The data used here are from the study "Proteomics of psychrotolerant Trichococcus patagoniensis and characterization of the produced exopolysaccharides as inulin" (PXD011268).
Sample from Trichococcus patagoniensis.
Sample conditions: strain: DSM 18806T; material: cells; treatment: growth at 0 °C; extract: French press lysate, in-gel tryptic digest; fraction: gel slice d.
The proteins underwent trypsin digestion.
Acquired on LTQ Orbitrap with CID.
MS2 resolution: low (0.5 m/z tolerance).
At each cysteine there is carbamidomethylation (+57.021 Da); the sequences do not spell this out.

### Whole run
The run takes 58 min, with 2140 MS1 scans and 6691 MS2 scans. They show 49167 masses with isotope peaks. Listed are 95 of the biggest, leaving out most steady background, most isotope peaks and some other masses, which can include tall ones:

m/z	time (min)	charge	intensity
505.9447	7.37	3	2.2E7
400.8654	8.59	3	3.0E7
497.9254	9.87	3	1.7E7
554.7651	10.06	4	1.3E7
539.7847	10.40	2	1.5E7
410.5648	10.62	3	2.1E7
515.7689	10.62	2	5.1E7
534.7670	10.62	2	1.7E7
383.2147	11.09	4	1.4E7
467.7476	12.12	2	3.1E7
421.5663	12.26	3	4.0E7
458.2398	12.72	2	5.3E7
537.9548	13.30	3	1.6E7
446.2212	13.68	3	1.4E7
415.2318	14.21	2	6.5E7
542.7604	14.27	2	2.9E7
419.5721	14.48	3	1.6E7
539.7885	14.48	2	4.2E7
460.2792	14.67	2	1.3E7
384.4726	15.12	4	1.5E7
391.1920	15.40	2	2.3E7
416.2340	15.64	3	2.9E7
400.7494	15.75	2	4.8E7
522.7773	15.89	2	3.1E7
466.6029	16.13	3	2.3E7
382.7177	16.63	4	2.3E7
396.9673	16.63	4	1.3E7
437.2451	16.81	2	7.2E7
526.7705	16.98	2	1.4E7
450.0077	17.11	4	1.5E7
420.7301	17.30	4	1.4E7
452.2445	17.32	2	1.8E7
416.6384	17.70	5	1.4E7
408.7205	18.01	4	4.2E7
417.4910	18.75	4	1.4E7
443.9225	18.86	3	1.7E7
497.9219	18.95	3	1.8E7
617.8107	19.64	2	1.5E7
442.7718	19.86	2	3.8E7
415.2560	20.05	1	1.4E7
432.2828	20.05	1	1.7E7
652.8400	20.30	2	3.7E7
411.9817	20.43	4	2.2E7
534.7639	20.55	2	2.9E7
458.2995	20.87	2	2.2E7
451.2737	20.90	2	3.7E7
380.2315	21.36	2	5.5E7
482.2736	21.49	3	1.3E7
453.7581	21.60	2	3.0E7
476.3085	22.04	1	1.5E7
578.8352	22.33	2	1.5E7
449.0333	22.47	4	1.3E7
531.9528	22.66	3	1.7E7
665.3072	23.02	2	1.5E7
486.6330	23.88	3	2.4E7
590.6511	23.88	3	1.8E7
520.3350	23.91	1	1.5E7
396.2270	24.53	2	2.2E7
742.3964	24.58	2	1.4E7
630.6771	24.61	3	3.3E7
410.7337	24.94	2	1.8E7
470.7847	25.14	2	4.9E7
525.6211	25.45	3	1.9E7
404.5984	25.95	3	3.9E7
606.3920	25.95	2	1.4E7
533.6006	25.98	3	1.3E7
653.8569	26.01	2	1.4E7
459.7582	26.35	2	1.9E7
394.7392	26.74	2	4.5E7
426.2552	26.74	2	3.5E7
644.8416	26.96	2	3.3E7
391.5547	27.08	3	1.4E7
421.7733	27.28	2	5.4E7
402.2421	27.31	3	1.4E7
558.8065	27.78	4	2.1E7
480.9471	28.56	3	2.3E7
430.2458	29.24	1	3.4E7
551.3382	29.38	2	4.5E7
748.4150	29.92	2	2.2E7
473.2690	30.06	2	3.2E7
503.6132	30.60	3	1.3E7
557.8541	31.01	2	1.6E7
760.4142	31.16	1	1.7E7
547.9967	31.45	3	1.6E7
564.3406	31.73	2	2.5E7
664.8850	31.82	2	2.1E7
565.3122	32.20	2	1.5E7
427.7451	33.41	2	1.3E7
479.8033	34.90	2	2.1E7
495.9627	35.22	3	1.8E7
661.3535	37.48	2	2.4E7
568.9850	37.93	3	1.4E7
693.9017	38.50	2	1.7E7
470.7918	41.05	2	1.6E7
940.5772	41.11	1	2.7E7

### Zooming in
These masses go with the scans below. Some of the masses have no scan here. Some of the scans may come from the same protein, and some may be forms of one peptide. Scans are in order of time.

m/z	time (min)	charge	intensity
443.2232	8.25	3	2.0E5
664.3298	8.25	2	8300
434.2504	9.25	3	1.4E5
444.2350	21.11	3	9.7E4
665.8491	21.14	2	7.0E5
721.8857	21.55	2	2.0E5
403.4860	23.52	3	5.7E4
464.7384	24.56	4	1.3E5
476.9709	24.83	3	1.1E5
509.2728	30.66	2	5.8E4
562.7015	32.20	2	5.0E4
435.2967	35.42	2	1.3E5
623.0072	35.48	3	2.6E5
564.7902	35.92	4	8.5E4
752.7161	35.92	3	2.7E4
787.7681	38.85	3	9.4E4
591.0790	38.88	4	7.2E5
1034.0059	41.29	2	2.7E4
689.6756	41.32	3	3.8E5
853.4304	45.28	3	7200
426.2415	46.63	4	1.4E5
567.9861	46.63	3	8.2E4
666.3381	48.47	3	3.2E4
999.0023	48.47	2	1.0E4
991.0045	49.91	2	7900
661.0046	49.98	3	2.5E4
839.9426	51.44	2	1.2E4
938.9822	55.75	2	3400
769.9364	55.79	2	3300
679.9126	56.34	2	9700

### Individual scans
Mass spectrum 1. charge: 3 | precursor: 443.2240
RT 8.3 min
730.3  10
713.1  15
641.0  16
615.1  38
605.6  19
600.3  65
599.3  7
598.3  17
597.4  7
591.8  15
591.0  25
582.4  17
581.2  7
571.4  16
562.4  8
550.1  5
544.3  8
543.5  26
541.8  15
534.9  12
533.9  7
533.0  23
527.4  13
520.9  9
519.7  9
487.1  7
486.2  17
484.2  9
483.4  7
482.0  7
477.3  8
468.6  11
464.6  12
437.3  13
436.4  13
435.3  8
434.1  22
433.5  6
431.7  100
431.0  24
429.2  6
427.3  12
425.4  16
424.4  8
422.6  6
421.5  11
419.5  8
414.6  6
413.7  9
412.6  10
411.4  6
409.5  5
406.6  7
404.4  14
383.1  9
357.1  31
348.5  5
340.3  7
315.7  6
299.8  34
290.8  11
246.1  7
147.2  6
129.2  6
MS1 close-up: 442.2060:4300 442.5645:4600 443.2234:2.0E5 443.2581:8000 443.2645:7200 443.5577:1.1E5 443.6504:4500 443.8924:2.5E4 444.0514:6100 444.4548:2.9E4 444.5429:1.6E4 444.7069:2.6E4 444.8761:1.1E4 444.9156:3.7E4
Leading candidate: KLDEEDNTHVK
Confidence: 0.99
Source protein: Zinc transport system ATP-binding protein (C8U37_10355, A0A2T5IPB9)
What each peak is: 246.1 y2; 299.8 y5^2+; 357.1 b3 or y6^2+; 383.1 y3; 421.5 y7^2+; 484.2 y4; 486.2 b4 or y8^2+; 541.8 b9^2+; 543.5 y9^2+; 598.3 y5; 599.3 y5 isotope; 600.3 y10^2+; 615.1 b5; 713.1 y6; 730.3 b6

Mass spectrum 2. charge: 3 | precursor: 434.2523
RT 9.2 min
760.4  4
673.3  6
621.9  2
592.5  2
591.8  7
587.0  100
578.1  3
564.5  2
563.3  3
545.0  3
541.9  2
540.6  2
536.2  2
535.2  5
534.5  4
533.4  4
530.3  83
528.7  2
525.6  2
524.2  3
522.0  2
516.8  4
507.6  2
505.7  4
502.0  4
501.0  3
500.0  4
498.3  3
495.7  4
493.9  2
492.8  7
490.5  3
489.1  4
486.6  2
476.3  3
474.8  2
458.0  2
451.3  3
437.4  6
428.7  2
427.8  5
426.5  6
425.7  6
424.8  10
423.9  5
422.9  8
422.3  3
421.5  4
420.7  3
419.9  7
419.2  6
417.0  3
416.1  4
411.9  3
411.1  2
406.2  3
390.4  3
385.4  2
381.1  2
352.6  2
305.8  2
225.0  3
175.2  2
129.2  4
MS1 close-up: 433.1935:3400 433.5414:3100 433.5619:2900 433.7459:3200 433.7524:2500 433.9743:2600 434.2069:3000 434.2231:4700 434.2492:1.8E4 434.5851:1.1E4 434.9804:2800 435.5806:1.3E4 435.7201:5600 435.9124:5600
Leading candidate: KIGELSGGQKQR
Confidence: 0.99
Source protein: Zinc transport system ATP-binding protein (C8U37_10355, A0A2T5IPB9)
What each peak is: 175.2 y1; 530.3 y10^2+; 587.0 y11^2+; 673.3 y6; 760.4 y7

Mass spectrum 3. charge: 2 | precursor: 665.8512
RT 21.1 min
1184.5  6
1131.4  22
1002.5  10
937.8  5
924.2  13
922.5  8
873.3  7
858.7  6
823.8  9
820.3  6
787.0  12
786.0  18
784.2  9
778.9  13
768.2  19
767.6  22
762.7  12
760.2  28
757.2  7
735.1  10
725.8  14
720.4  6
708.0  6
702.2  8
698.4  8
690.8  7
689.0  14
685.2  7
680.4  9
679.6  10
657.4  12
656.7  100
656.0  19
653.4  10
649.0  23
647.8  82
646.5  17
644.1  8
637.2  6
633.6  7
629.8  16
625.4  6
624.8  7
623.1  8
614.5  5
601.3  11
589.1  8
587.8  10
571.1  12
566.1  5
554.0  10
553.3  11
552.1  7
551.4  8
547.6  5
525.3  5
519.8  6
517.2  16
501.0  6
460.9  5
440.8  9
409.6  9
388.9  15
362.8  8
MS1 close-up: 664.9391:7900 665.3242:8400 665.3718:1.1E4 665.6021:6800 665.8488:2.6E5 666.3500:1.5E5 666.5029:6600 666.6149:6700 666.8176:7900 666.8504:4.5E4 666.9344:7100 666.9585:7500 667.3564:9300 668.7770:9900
Leading candidate: QAEELATAQELK
Confidence: 0.99
Source protein: Large ribosomal subunit protein bL9 (rplI, A0A2T5III4)
What each peak is: 517.2 y4; 554.0 b5-17; 566.1 y10^2+; 571.1 b5; 656.7 parent-18^2+; 760.2 y7; 873.3 y8; 924.2 b9-18; 1002.5 y9; 1131.4 y10

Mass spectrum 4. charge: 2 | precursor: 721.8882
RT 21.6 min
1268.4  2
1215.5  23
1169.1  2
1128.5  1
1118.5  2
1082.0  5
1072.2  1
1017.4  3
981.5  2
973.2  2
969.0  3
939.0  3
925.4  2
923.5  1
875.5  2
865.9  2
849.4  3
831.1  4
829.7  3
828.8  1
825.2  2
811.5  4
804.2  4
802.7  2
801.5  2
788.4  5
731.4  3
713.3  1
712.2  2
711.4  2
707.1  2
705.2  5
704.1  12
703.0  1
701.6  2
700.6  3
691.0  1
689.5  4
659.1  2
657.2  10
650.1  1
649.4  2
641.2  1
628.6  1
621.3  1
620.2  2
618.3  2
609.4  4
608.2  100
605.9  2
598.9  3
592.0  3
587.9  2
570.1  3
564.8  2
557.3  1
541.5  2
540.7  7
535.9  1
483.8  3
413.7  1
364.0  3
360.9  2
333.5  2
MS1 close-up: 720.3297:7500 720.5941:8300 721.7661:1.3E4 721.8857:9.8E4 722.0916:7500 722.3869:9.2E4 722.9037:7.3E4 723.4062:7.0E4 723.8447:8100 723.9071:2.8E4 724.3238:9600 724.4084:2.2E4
Leading candidate: NIPTSQAEQISVR
Confidence: 0.99
Source protein: Bifunctional protein PyrR (pyrR, A0A2T5IL20)
What each peak is: 608.2 y11^2+; 731.4 y6; 1017.4 y9; 1118.5 y10; 1215.5 y11

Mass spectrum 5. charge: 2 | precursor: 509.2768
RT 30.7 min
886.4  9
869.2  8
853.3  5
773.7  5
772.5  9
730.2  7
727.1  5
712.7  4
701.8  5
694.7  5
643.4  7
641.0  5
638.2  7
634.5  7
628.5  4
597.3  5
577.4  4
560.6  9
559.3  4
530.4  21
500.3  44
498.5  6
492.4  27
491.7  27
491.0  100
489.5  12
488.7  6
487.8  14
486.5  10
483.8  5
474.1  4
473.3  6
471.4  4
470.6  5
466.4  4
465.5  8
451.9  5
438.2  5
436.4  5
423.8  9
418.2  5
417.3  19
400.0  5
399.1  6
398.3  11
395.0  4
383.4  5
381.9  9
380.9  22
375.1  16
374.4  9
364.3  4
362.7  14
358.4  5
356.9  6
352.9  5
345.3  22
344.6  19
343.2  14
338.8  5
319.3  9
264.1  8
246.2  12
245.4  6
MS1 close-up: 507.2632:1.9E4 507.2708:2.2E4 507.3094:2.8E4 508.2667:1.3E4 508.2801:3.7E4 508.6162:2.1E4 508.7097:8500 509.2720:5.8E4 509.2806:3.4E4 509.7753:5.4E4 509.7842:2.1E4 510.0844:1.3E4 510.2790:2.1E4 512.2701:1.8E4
Leading candidate: MNEIIELR
Confidence: 0.95
Alternatives: MENIEIIR, probability 0.05
More than one sequence is compatible with the scan.
Source protein: Energy-coupling factor transport system ATP-binding protein (C8U37_1141, A0A2T5IHE0)
What each peak is (best match): 246.2 b2; 375.1 b3; 417.3 y3; 418.2 y3 isotope; 500.3 parent-18^2+; 530.4 y4; 643.4 y5; 772.5 y6; 773.7 y6 isotope; 886.4 y7

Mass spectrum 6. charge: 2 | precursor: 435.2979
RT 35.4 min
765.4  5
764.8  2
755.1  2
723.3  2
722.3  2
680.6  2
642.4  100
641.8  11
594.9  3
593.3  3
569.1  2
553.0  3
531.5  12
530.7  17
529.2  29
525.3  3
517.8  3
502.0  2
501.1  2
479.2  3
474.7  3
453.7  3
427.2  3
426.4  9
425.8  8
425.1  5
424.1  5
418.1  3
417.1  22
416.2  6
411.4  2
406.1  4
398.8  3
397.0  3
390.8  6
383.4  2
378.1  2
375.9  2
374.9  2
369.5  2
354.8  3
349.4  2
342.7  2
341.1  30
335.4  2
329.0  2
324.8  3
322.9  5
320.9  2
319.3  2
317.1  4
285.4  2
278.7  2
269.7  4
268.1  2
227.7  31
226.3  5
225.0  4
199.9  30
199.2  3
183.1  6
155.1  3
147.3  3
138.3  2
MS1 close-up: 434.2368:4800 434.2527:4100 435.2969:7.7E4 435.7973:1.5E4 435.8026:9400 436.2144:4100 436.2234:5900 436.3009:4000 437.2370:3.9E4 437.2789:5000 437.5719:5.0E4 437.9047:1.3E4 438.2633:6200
Leading candidate: NLILVGIK
Confidence: 0.98
Source protein: Bifunctional protein PyrR (pyrR, A0A2T5IL20)
What each peak is: 199.9 a2; 317.1 y3; 341.1 b3; 416.2 y4; 426.4 parent-18^2+; 525.3 a5; 529.2 y5; 593.3 b6-17; 642.4 y6

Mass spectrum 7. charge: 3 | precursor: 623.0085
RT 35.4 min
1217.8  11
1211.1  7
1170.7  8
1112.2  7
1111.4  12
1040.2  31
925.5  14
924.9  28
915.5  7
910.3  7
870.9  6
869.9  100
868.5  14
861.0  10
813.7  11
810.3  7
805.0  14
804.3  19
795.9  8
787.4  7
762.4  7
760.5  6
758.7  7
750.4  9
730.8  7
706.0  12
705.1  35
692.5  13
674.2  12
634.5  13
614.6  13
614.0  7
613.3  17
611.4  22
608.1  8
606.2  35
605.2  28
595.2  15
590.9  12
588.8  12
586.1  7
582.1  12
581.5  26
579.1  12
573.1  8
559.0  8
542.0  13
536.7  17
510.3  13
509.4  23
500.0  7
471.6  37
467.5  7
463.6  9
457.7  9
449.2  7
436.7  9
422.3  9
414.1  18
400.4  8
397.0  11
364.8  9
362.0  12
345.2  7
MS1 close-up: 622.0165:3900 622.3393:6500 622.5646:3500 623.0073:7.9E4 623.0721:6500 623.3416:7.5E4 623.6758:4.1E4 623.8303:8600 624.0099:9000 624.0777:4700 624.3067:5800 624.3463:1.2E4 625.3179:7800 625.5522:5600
Leading candidate: KGEVKDVADGYANFLIK
Confidence: 0.99
Source protein: Large ribosomal subunit protein bL9 (rplI, A0A2T5III4)
What each peak is: 397.0 b4-17; 414.1 b4 or b8^2+; 471.6 b9^2+; 500.0 b10^2+; 536.7 b15^3+; 542.0 b5; 582.1 b11^2+; 606.2 y11^2+; 608.1 b12-18^2+; 634.5 y5; 674.2 b13^2+; 705.1 y6; 706.0 y6 isotope; 804.3 b15^2+; 810.3 b8-17; 861.0 b16^2+ or y16-18^2+; 868.5 y7; 869.9 y16^2+; 925.5 y8; 1040.2 y9; 1111.4 y10; 1112.2 y10 isotope

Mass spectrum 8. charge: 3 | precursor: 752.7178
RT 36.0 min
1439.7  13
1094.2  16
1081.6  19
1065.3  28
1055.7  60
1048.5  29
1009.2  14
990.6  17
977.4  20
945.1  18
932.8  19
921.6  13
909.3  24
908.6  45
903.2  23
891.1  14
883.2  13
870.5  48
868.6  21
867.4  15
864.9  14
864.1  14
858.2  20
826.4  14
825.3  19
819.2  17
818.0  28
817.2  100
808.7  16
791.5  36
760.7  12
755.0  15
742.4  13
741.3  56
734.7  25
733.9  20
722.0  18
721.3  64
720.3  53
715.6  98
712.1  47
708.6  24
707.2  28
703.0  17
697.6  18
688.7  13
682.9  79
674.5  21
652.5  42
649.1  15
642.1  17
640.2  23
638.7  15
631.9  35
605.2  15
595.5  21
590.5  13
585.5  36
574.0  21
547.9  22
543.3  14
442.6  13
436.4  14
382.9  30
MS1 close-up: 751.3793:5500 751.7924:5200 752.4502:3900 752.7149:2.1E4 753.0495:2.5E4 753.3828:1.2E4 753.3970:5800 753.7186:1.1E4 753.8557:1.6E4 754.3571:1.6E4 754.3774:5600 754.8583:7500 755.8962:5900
Leading candidate: THFKLSIPGLNACPNCGELK
Confidence: 0.90
Source protein: Large ribosomal subunit protein bL32 (rpmF, A0A2T5IR30)
What each peak is: 547.9 b10^2+; 605.2 b11^2+; 638.7 y11^2+; 640.2 b12^2+; 715.6 y13^2+; 720.3 y6; 817.2 y7 or b15-18^2+; 977.4 y8; 1048.5 y9; 1055.7 b19^2+; 1439.7 b13

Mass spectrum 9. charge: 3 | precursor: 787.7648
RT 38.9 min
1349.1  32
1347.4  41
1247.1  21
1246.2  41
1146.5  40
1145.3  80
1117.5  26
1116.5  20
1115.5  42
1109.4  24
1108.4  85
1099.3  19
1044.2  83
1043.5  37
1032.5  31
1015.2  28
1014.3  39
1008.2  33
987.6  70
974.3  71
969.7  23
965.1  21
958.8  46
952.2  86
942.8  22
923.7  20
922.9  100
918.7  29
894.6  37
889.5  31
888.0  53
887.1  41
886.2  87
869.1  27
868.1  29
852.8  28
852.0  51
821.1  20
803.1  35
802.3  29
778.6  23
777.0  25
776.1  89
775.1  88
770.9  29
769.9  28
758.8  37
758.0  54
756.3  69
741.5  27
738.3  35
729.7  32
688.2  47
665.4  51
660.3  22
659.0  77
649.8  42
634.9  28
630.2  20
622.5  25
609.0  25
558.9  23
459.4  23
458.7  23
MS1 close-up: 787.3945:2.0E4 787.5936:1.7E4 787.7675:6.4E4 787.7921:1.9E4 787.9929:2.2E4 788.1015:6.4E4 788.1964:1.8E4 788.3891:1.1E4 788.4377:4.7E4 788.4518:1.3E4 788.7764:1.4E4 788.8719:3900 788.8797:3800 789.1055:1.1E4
Leading candidate: IGEDGRLFGSITTKQVAEALQK
Confidence: 0.99
Source protein: Large ribosomal subunit protein bL9 (rplI, A0A2T5III4)
What each peak is: 609.0 y11^2+; 634.9 b18^3+; 649.8 y18^3+; 659.0 y6; 665.4 y12^2+; 738.3 b14^2+; 758.0 y7; 802.3 b15^2+; 852.0 b16^2+; 868.1 y8-18; 886.2 y8; 887.1 y8 isotope; 888.0 b8; 942.8 b18-18^2+; 952.2 b18^2+; 974.3 y18^2+; 987.6 b19^2+; 1014.3 y9; 1044.2 b20^2+; 1108.4 b21^2+; 1115.5 y10; 1116.5 y10 isotope; 1145.3 b11; 1146.5 b11 isotope; 1246.2 b12; 1247.1 b12 isotope; 1347.4 b13

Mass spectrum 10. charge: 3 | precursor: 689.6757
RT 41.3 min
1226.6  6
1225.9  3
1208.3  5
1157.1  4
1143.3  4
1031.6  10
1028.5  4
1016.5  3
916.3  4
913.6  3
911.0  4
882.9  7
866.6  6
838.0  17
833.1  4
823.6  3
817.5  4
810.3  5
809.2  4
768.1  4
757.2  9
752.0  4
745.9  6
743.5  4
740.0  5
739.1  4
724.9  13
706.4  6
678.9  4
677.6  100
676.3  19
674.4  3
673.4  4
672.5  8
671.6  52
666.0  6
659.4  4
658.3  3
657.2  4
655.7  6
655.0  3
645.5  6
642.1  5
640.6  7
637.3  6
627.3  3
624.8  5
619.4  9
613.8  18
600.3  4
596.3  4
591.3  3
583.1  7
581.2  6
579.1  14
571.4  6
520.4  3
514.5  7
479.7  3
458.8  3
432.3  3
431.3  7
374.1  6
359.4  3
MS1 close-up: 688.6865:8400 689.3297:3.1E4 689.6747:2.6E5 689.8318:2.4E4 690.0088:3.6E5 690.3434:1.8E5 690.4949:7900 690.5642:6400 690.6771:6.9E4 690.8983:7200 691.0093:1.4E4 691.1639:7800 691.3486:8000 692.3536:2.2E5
Leading candidate: QVSTELVEAAESFGSTGAQR
Confidence: 0.99
Source protein: Glycine betaine/proline transport system permease protein/glycine betaine/proline transport system substrate-binding protein (C8U37_11059, A0A2T5IJZ7)
What each peak is: 374.1 y3; 431.3 y4; 520.4 y10^2+; 579.1 b11^2+; 591.3 y12^2+; 613.8 b12-18^2+; 619.4 y6; 676.3 y7; 724.9 b14^2+; 757.2 b7; 1028.5 b10

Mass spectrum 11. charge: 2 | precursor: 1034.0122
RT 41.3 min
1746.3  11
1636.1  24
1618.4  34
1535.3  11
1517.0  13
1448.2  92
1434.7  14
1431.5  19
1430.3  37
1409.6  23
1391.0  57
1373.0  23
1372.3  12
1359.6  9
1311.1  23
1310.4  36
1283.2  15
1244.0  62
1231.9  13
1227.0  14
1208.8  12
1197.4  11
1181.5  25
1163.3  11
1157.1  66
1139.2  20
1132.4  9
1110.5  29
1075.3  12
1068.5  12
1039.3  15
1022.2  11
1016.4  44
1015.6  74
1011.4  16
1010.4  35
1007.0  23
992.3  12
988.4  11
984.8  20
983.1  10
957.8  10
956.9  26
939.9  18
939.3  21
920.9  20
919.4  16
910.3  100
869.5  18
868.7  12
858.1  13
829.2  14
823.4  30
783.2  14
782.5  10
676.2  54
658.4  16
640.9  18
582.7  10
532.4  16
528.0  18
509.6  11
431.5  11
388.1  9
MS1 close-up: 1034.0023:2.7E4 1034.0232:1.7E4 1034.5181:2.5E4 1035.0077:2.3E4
Leading candidate: QVSTELVEAAESFGSTGAQR
Confidence: 0.99
Source protein: Glycine betaine/proline transport system permease protein/glycine betaine/proline transport system substrate-binding protein (C8U37_11059, A0A2T5IJZ7)
What each peak is: 388.1 a4; 528.0 b5-17; 532.4 y5; 658.4 b6; 676.2 y7; 823.4 y8; 910.3 y9; 939.3 b9-18; 1010.4 b10-18; 1039.3 y10; 1110.5 y11; 1163.3 y12-18; 1181.5 y12; 1310.4 y13; 1409.6 y14

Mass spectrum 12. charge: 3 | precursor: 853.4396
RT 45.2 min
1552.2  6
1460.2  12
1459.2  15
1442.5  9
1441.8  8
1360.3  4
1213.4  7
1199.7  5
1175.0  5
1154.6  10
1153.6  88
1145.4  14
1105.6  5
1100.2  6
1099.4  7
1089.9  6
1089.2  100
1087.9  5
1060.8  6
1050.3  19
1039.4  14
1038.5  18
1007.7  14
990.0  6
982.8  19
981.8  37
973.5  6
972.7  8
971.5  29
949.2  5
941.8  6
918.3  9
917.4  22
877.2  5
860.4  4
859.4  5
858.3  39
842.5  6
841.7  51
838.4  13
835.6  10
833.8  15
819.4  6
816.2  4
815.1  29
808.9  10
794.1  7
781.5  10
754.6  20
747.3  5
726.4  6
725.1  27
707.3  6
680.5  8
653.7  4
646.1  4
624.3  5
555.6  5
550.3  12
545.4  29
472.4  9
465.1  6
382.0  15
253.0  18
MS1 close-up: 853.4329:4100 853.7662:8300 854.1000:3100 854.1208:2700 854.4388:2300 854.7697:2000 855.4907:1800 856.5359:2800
Leading candidate: DHETLEPVEYFVKLPTDIQER
Confidence: 0.99
Source protein: Uracil phosphoribosyltransferase (upp, A0A2T5IN55)
What each peak is: 253.0 b2; 382.0 b3; 465.1 b4-18; 545.4 y4; 550.3 y9^2+; 707.3 b6-18; 725.1 b6; 726.4 y18^3+; 754.6 y12^2+; 815.1 y20^3+; 819.4 y13^2+; 841.7 b14-18^2+; 858.3 y7; 859.4 y7 isotope; 917.4 y15^2+; 971.5 y8; 981.8 y16^2+; 1007.7 b17^2+; 1038.5 y17^2+; 1050.3 b9; 1089.2 y18^2+; 1099.4 y9; 1100.2 y9 isotope; 1153.6 y19^2+; 1213.4 b10

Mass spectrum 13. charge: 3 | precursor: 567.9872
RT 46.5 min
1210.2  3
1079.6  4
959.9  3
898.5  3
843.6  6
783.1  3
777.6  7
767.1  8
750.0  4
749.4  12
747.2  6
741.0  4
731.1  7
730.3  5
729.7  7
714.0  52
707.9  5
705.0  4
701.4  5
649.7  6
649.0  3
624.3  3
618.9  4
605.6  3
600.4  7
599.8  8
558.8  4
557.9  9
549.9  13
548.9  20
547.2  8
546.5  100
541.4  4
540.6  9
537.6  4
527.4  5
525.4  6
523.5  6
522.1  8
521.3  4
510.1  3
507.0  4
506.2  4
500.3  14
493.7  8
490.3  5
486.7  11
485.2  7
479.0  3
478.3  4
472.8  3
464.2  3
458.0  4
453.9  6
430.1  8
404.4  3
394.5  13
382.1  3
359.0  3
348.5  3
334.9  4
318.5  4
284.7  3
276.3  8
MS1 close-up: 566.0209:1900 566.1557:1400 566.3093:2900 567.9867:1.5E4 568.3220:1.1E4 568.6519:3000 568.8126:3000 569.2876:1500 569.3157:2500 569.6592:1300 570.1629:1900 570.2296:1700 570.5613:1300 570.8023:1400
Leading candidate: M[Oxidation]GAEVFHALAAILKSK
Confidence: 0.99
Source protein: Enolase (eno, A0A2T5IN80)
What each peak is: 394.5 b7^2+ or y11-18^3+; 458.0 y9^2+; 486.7 b9^2+; 500.3 y14^3+; 522.1 b10^2+; 548.9 b11-18^2+; 557.9 b11^2+; 714.0 y13^2+; 730.3 y7; 749.4 y14^2+; 843.6 y8

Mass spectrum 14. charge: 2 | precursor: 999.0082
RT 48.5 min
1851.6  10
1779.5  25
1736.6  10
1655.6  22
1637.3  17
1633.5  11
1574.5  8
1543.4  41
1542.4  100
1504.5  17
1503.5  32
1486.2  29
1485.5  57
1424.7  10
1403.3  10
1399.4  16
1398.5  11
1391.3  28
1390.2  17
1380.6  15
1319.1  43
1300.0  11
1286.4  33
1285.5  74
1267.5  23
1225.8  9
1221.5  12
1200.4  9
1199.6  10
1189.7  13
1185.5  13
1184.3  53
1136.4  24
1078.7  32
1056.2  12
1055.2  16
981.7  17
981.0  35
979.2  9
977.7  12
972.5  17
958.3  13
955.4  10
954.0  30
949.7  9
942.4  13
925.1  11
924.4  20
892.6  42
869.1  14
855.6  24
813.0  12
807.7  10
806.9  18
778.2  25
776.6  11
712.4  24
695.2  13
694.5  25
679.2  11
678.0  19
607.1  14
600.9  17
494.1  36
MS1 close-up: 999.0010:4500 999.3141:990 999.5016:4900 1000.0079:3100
Leading candidate: VNQIGSLTETFEAIEM[Oxidation]AK
Confidence: 0.99
Source protein: Enolase (eno, A0A2T5IN80)
What each peak is: 494.1 y4; 607.1 y5; 678.0 y6; 695.2 b7-17; 712.4 b7; 806.9 y7; 892.6 y16^2+; 924.4 b9-18; 942.4 b9; 954.0 y8; 1055.2 y9; 1056.2 y9 isotope; 1184.3 y10; 1285.5 y11; 1286.4 y11 isotope; 1398.5 y12; 1485.5 y13; 1503.5 b14; 1504.5 b14 isotope; 1542.4 y14; 1543.4 y14 isotope; 1655.6 y15; 1779.5 b16

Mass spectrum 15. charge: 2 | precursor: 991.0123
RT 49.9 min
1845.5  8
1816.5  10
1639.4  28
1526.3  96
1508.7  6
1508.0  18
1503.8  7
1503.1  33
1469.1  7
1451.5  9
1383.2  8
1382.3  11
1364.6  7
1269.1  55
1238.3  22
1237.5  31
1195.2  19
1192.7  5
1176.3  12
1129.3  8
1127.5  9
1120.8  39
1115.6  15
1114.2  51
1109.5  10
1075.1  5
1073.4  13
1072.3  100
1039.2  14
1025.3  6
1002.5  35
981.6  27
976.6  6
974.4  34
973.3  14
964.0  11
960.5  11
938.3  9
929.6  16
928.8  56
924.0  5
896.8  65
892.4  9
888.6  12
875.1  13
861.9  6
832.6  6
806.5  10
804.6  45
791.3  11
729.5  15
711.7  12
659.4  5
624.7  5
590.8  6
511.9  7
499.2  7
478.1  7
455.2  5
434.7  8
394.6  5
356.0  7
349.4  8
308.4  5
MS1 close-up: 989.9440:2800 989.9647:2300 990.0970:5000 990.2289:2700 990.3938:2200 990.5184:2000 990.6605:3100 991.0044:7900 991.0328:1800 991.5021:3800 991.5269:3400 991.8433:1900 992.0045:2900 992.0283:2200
Relative to scan 14, this peptide measures about 15.99 Da lighter. Shifted by that mass: scan 14's y7 to 791.3, y8 to 938.3, y9 to 1039.2, y11 to 1269.1, y12 to 1382.3.
Leading candidate: VNQIGSLTETFEAIEMAK
Confidence: 0.99
Source protein: Enolase (eno, A0A2T5IN80)
What each peak is: 511.9 b5; 791.3 y7; 875.1 y16-18^2+; 924.0 b9-18; 938.3 y8; 981.6 parent-18^2+; 1025.3 b10-18; 1039.2 y9; 1269.1 y11; 1382.3 y12; 1383.2 y12 isotope; 1526.3 y14; 1639.4 y15; 1816.5 b17-18

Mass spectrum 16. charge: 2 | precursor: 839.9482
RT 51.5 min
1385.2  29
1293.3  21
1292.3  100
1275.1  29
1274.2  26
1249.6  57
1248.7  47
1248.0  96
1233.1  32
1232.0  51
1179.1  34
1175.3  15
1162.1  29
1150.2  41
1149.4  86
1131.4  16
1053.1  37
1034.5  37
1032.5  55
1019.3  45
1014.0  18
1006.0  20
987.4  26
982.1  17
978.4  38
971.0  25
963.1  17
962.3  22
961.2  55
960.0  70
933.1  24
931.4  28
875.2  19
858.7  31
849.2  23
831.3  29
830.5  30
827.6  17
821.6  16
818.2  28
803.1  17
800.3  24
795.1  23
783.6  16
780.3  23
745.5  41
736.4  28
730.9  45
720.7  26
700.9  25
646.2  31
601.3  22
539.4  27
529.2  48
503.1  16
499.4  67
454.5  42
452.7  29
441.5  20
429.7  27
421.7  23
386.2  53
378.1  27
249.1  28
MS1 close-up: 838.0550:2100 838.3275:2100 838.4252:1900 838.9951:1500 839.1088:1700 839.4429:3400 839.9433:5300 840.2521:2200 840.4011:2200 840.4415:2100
Leading candidate: AGLGMVDGFLAM[Oxidation]LPAAK with an M+1 precursor
Confidence: 0.99
Source protein: Uracil phosphoribosyltransferase (upp, A0A2T5IN55)
What each peak is: 386.2 y4; 499.4 y5; 529.2 b6; 646.2 y6; 1032.5 b11; 1034.5 y10; 1131.4 y11-18; 1149.4 y11; 1150.2 y11 isotope; 1248.7 y12

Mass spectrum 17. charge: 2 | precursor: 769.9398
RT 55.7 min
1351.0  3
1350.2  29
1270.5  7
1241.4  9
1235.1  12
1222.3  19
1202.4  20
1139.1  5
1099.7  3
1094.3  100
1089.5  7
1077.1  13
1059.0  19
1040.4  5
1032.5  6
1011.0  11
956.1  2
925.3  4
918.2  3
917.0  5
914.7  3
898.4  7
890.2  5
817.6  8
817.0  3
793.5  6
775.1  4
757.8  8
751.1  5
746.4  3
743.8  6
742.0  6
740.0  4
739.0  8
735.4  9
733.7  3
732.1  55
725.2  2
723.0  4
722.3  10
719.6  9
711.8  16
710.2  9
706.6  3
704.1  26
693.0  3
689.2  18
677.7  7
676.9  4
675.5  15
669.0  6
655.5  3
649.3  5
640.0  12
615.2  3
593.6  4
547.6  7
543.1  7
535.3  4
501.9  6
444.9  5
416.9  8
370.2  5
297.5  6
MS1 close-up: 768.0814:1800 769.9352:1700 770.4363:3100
Leading candidate: LALFPFGAEIYKIG
Confidence: 0.99
Source protein: Uncharacterized membrane protein YccF (DUF307 family) (C8U37_10467, A0A2T5INR1)
What each peak is: 444.9 b4; 547.6 y10^2+; 677.7 y12^2+; 689.2 b6; 704.1 y6-18 or y13-18^2+; 722.3 y6; 732.1 b13^2+; 746.4 b7; 775.1 y7-18; 1094.3 y10; 1222.3 b11; 1241.4 y11

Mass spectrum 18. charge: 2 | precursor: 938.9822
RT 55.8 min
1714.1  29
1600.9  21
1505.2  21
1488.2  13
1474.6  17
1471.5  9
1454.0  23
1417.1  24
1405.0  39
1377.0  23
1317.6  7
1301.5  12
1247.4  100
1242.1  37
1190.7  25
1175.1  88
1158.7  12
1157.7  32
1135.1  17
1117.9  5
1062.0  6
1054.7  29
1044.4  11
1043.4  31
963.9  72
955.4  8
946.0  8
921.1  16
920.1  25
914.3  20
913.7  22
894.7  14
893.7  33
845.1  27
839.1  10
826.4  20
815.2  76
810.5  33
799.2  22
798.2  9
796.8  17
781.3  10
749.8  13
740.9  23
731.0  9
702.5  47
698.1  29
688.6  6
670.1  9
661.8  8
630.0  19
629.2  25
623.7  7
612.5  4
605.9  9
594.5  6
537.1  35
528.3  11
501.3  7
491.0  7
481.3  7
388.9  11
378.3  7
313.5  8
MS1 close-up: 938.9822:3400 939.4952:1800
Leading candidate: LGSNEEGFEVIIEAIEK
Confidence: 0.99
Source protein: Enolase (eno, A0A2T5IN80)
What each peak is: 501.3 b5; 670.1 b7-17; 688.6 y12^2+; 702.5 y6; 810.5 y14^2+; 815.2 y7; 914.3 y8; 1043.4 y9; 1190.7 y10; 1247.4 y11

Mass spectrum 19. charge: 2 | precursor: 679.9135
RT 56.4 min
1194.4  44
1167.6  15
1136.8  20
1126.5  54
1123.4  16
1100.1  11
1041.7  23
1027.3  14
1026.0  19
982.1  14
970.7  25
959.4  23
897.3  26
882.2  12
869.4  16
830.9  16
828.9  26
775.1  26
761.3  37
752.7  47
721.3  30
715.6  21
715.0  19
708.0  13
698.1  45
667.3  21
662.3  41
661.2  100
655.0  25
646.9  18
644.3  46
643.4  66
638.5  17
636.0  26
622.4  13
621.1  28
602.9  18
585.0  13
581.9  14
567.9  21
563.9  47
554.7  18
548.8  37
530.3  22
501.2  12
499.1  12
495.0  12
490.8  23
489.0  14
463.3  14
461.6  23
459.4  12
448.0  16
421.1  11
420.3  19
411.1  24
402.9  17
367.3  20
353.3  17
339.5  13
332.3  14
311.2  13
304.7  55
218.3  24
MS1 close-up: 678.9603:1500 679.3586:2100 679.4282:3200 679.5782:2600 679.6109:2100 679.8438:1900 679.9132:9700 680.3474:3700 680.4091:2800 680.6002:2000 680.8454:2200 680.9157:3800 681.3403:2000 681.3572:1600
Leading candidate: TMVGTLLLAAAGLK
Confidence: 0.99
Source protein: 33 kDa chaperonin (hslO, A0A2T5IPB4)
What each peak is: 332.3 b3; 459.4 y5; 530.3 y6; 563.9 y12^2+; 643.4 y7; 970.7 y10; 1126.5 y12

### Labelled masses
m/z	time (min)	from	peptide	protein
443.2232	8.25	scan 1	KLDEEDNTHVK	Zinc transport system ATP-binding protein (A0A2T5IPB9)
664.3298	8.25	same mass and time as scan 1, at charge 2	KLDEEDNTHVK	Zinc transport system ATP-binding protein (A0A2T5IPB9)
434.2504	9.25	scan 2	KIGELSGGQKQR	Zinc transport system ATP-binding protein (A0A2T5IPB9)
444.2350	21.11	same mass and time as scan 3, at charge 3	QAEELATAQELK	rplI
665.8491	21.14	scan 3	QAEELATAQELK	rplI
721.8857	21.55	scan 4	NIPTSQAEQISVR	pyrR
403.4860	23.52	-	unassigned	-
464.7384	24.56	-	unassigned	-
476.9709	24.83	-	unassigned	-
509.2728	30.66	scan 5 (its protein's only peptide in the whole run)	MNEIIELR	Energy-coupling factor transport system ATP-binding protein (A0A2T5IHE0) (rests on one peptide)
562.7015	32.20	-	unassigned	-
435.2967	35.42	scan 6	NLILVGIK	pyrR
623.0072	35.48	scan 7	KGEVKDVADGYANFLIK	rplI
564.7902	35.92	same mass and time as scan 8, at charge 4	THFKLSIPGLNACPNCGELK	rpmF
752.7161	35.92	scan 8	THFKLSIPGLNACPNCGELK	rpmF
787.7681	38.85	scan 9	IGEDGRLFGSITTKQVAEALQK	rplI
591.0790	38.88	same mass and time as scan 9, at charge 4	IGEDGRLFGSITTKQVAEALQK	rplI
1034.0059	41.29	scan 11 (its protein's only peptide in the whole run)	QVSTELVEAAESFGSTGAQR	Glycine betaine/proline transport system permease protein/glycine betaine/proline transport system substrate-binding protein (A0A2T5IJZ7) (rests on one peptide)
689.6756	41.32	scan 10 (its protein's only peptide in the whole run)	QVSTELVEAAESFGSTGAQR	Glycine betaine/proline transport system permease protein/glycine betaine/proline transport system substrate-binding protein (A0A2T5IJZ7) (rests on one peptide)
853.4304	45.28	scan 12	DHETLEPVEYFVKLPTDIQER	upp
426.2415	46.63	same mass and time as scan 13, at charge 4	M[Oxidation]GAEVFHALAAILKSK	eno
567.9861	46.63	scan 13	M[Oxidation]GAEVFHALAAILKSK	eno
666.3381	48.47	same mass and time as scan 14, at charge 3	VNQIGSLTETFEAIEM[Oxidation]AK	eno
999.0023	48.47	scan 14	VNQIGSLTETFEAIEM[Oxidation]AK	eno
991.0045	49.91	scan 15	VNQIGSLTETFEAIEMAK	eno
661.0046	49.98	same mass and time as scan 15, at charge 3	VNQIGSLTETFEAIEMAK	eno
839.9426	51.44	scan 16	AGLGMVDGFLAM[Oxidation]LPAAK with an M+1 precursor	upp
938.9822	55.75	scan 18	LGSNEEGFEVIIEAIEK	eno
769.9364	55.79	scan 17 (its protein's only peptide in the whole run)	LALFPFGAEIYKIG	Uncharacterized membrane protein YccF (DUF307 family) (A0A2T5INR1) (rests on one peptide)
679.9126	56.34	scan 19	TMVGTLLLAAAGLK	hslO

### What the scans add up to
- Scans 1 and 2: 2 peptides of Zinc transport system ATP-binding protein (C8U37_10355, A0A2T5IPB9). These scans cover residues 109-119 and 134-145 of its 235 residues.
- Scans 3, 7 and 9: 3 peptides of Large ribosomal subunit protein bL9 (rplI, A0A2T5III4). These scans cover residues 15-31, 57-68 and 84-105 of its 149 residues.
- Scans 4 and 6: 2 peptides of Bifunctional protein PyrR (pyrR, A0A2T5IL20). These scans cover residues 33-40 and 152-164 of its 179 residues.
- Scans 12 and 16: 2 peptides of Uracil phosphoribosyltransferase (upp, A0A2T5IN55). These scans cover residues 74-90 and 99-119 of its 205 residues.
- Scans 13, 14, 15 and 18: 3 peptides of Enolase (eno, A0A2T5IN80). These scans cover residues 181-196, 212-228 and 341-358 of its 432 residues.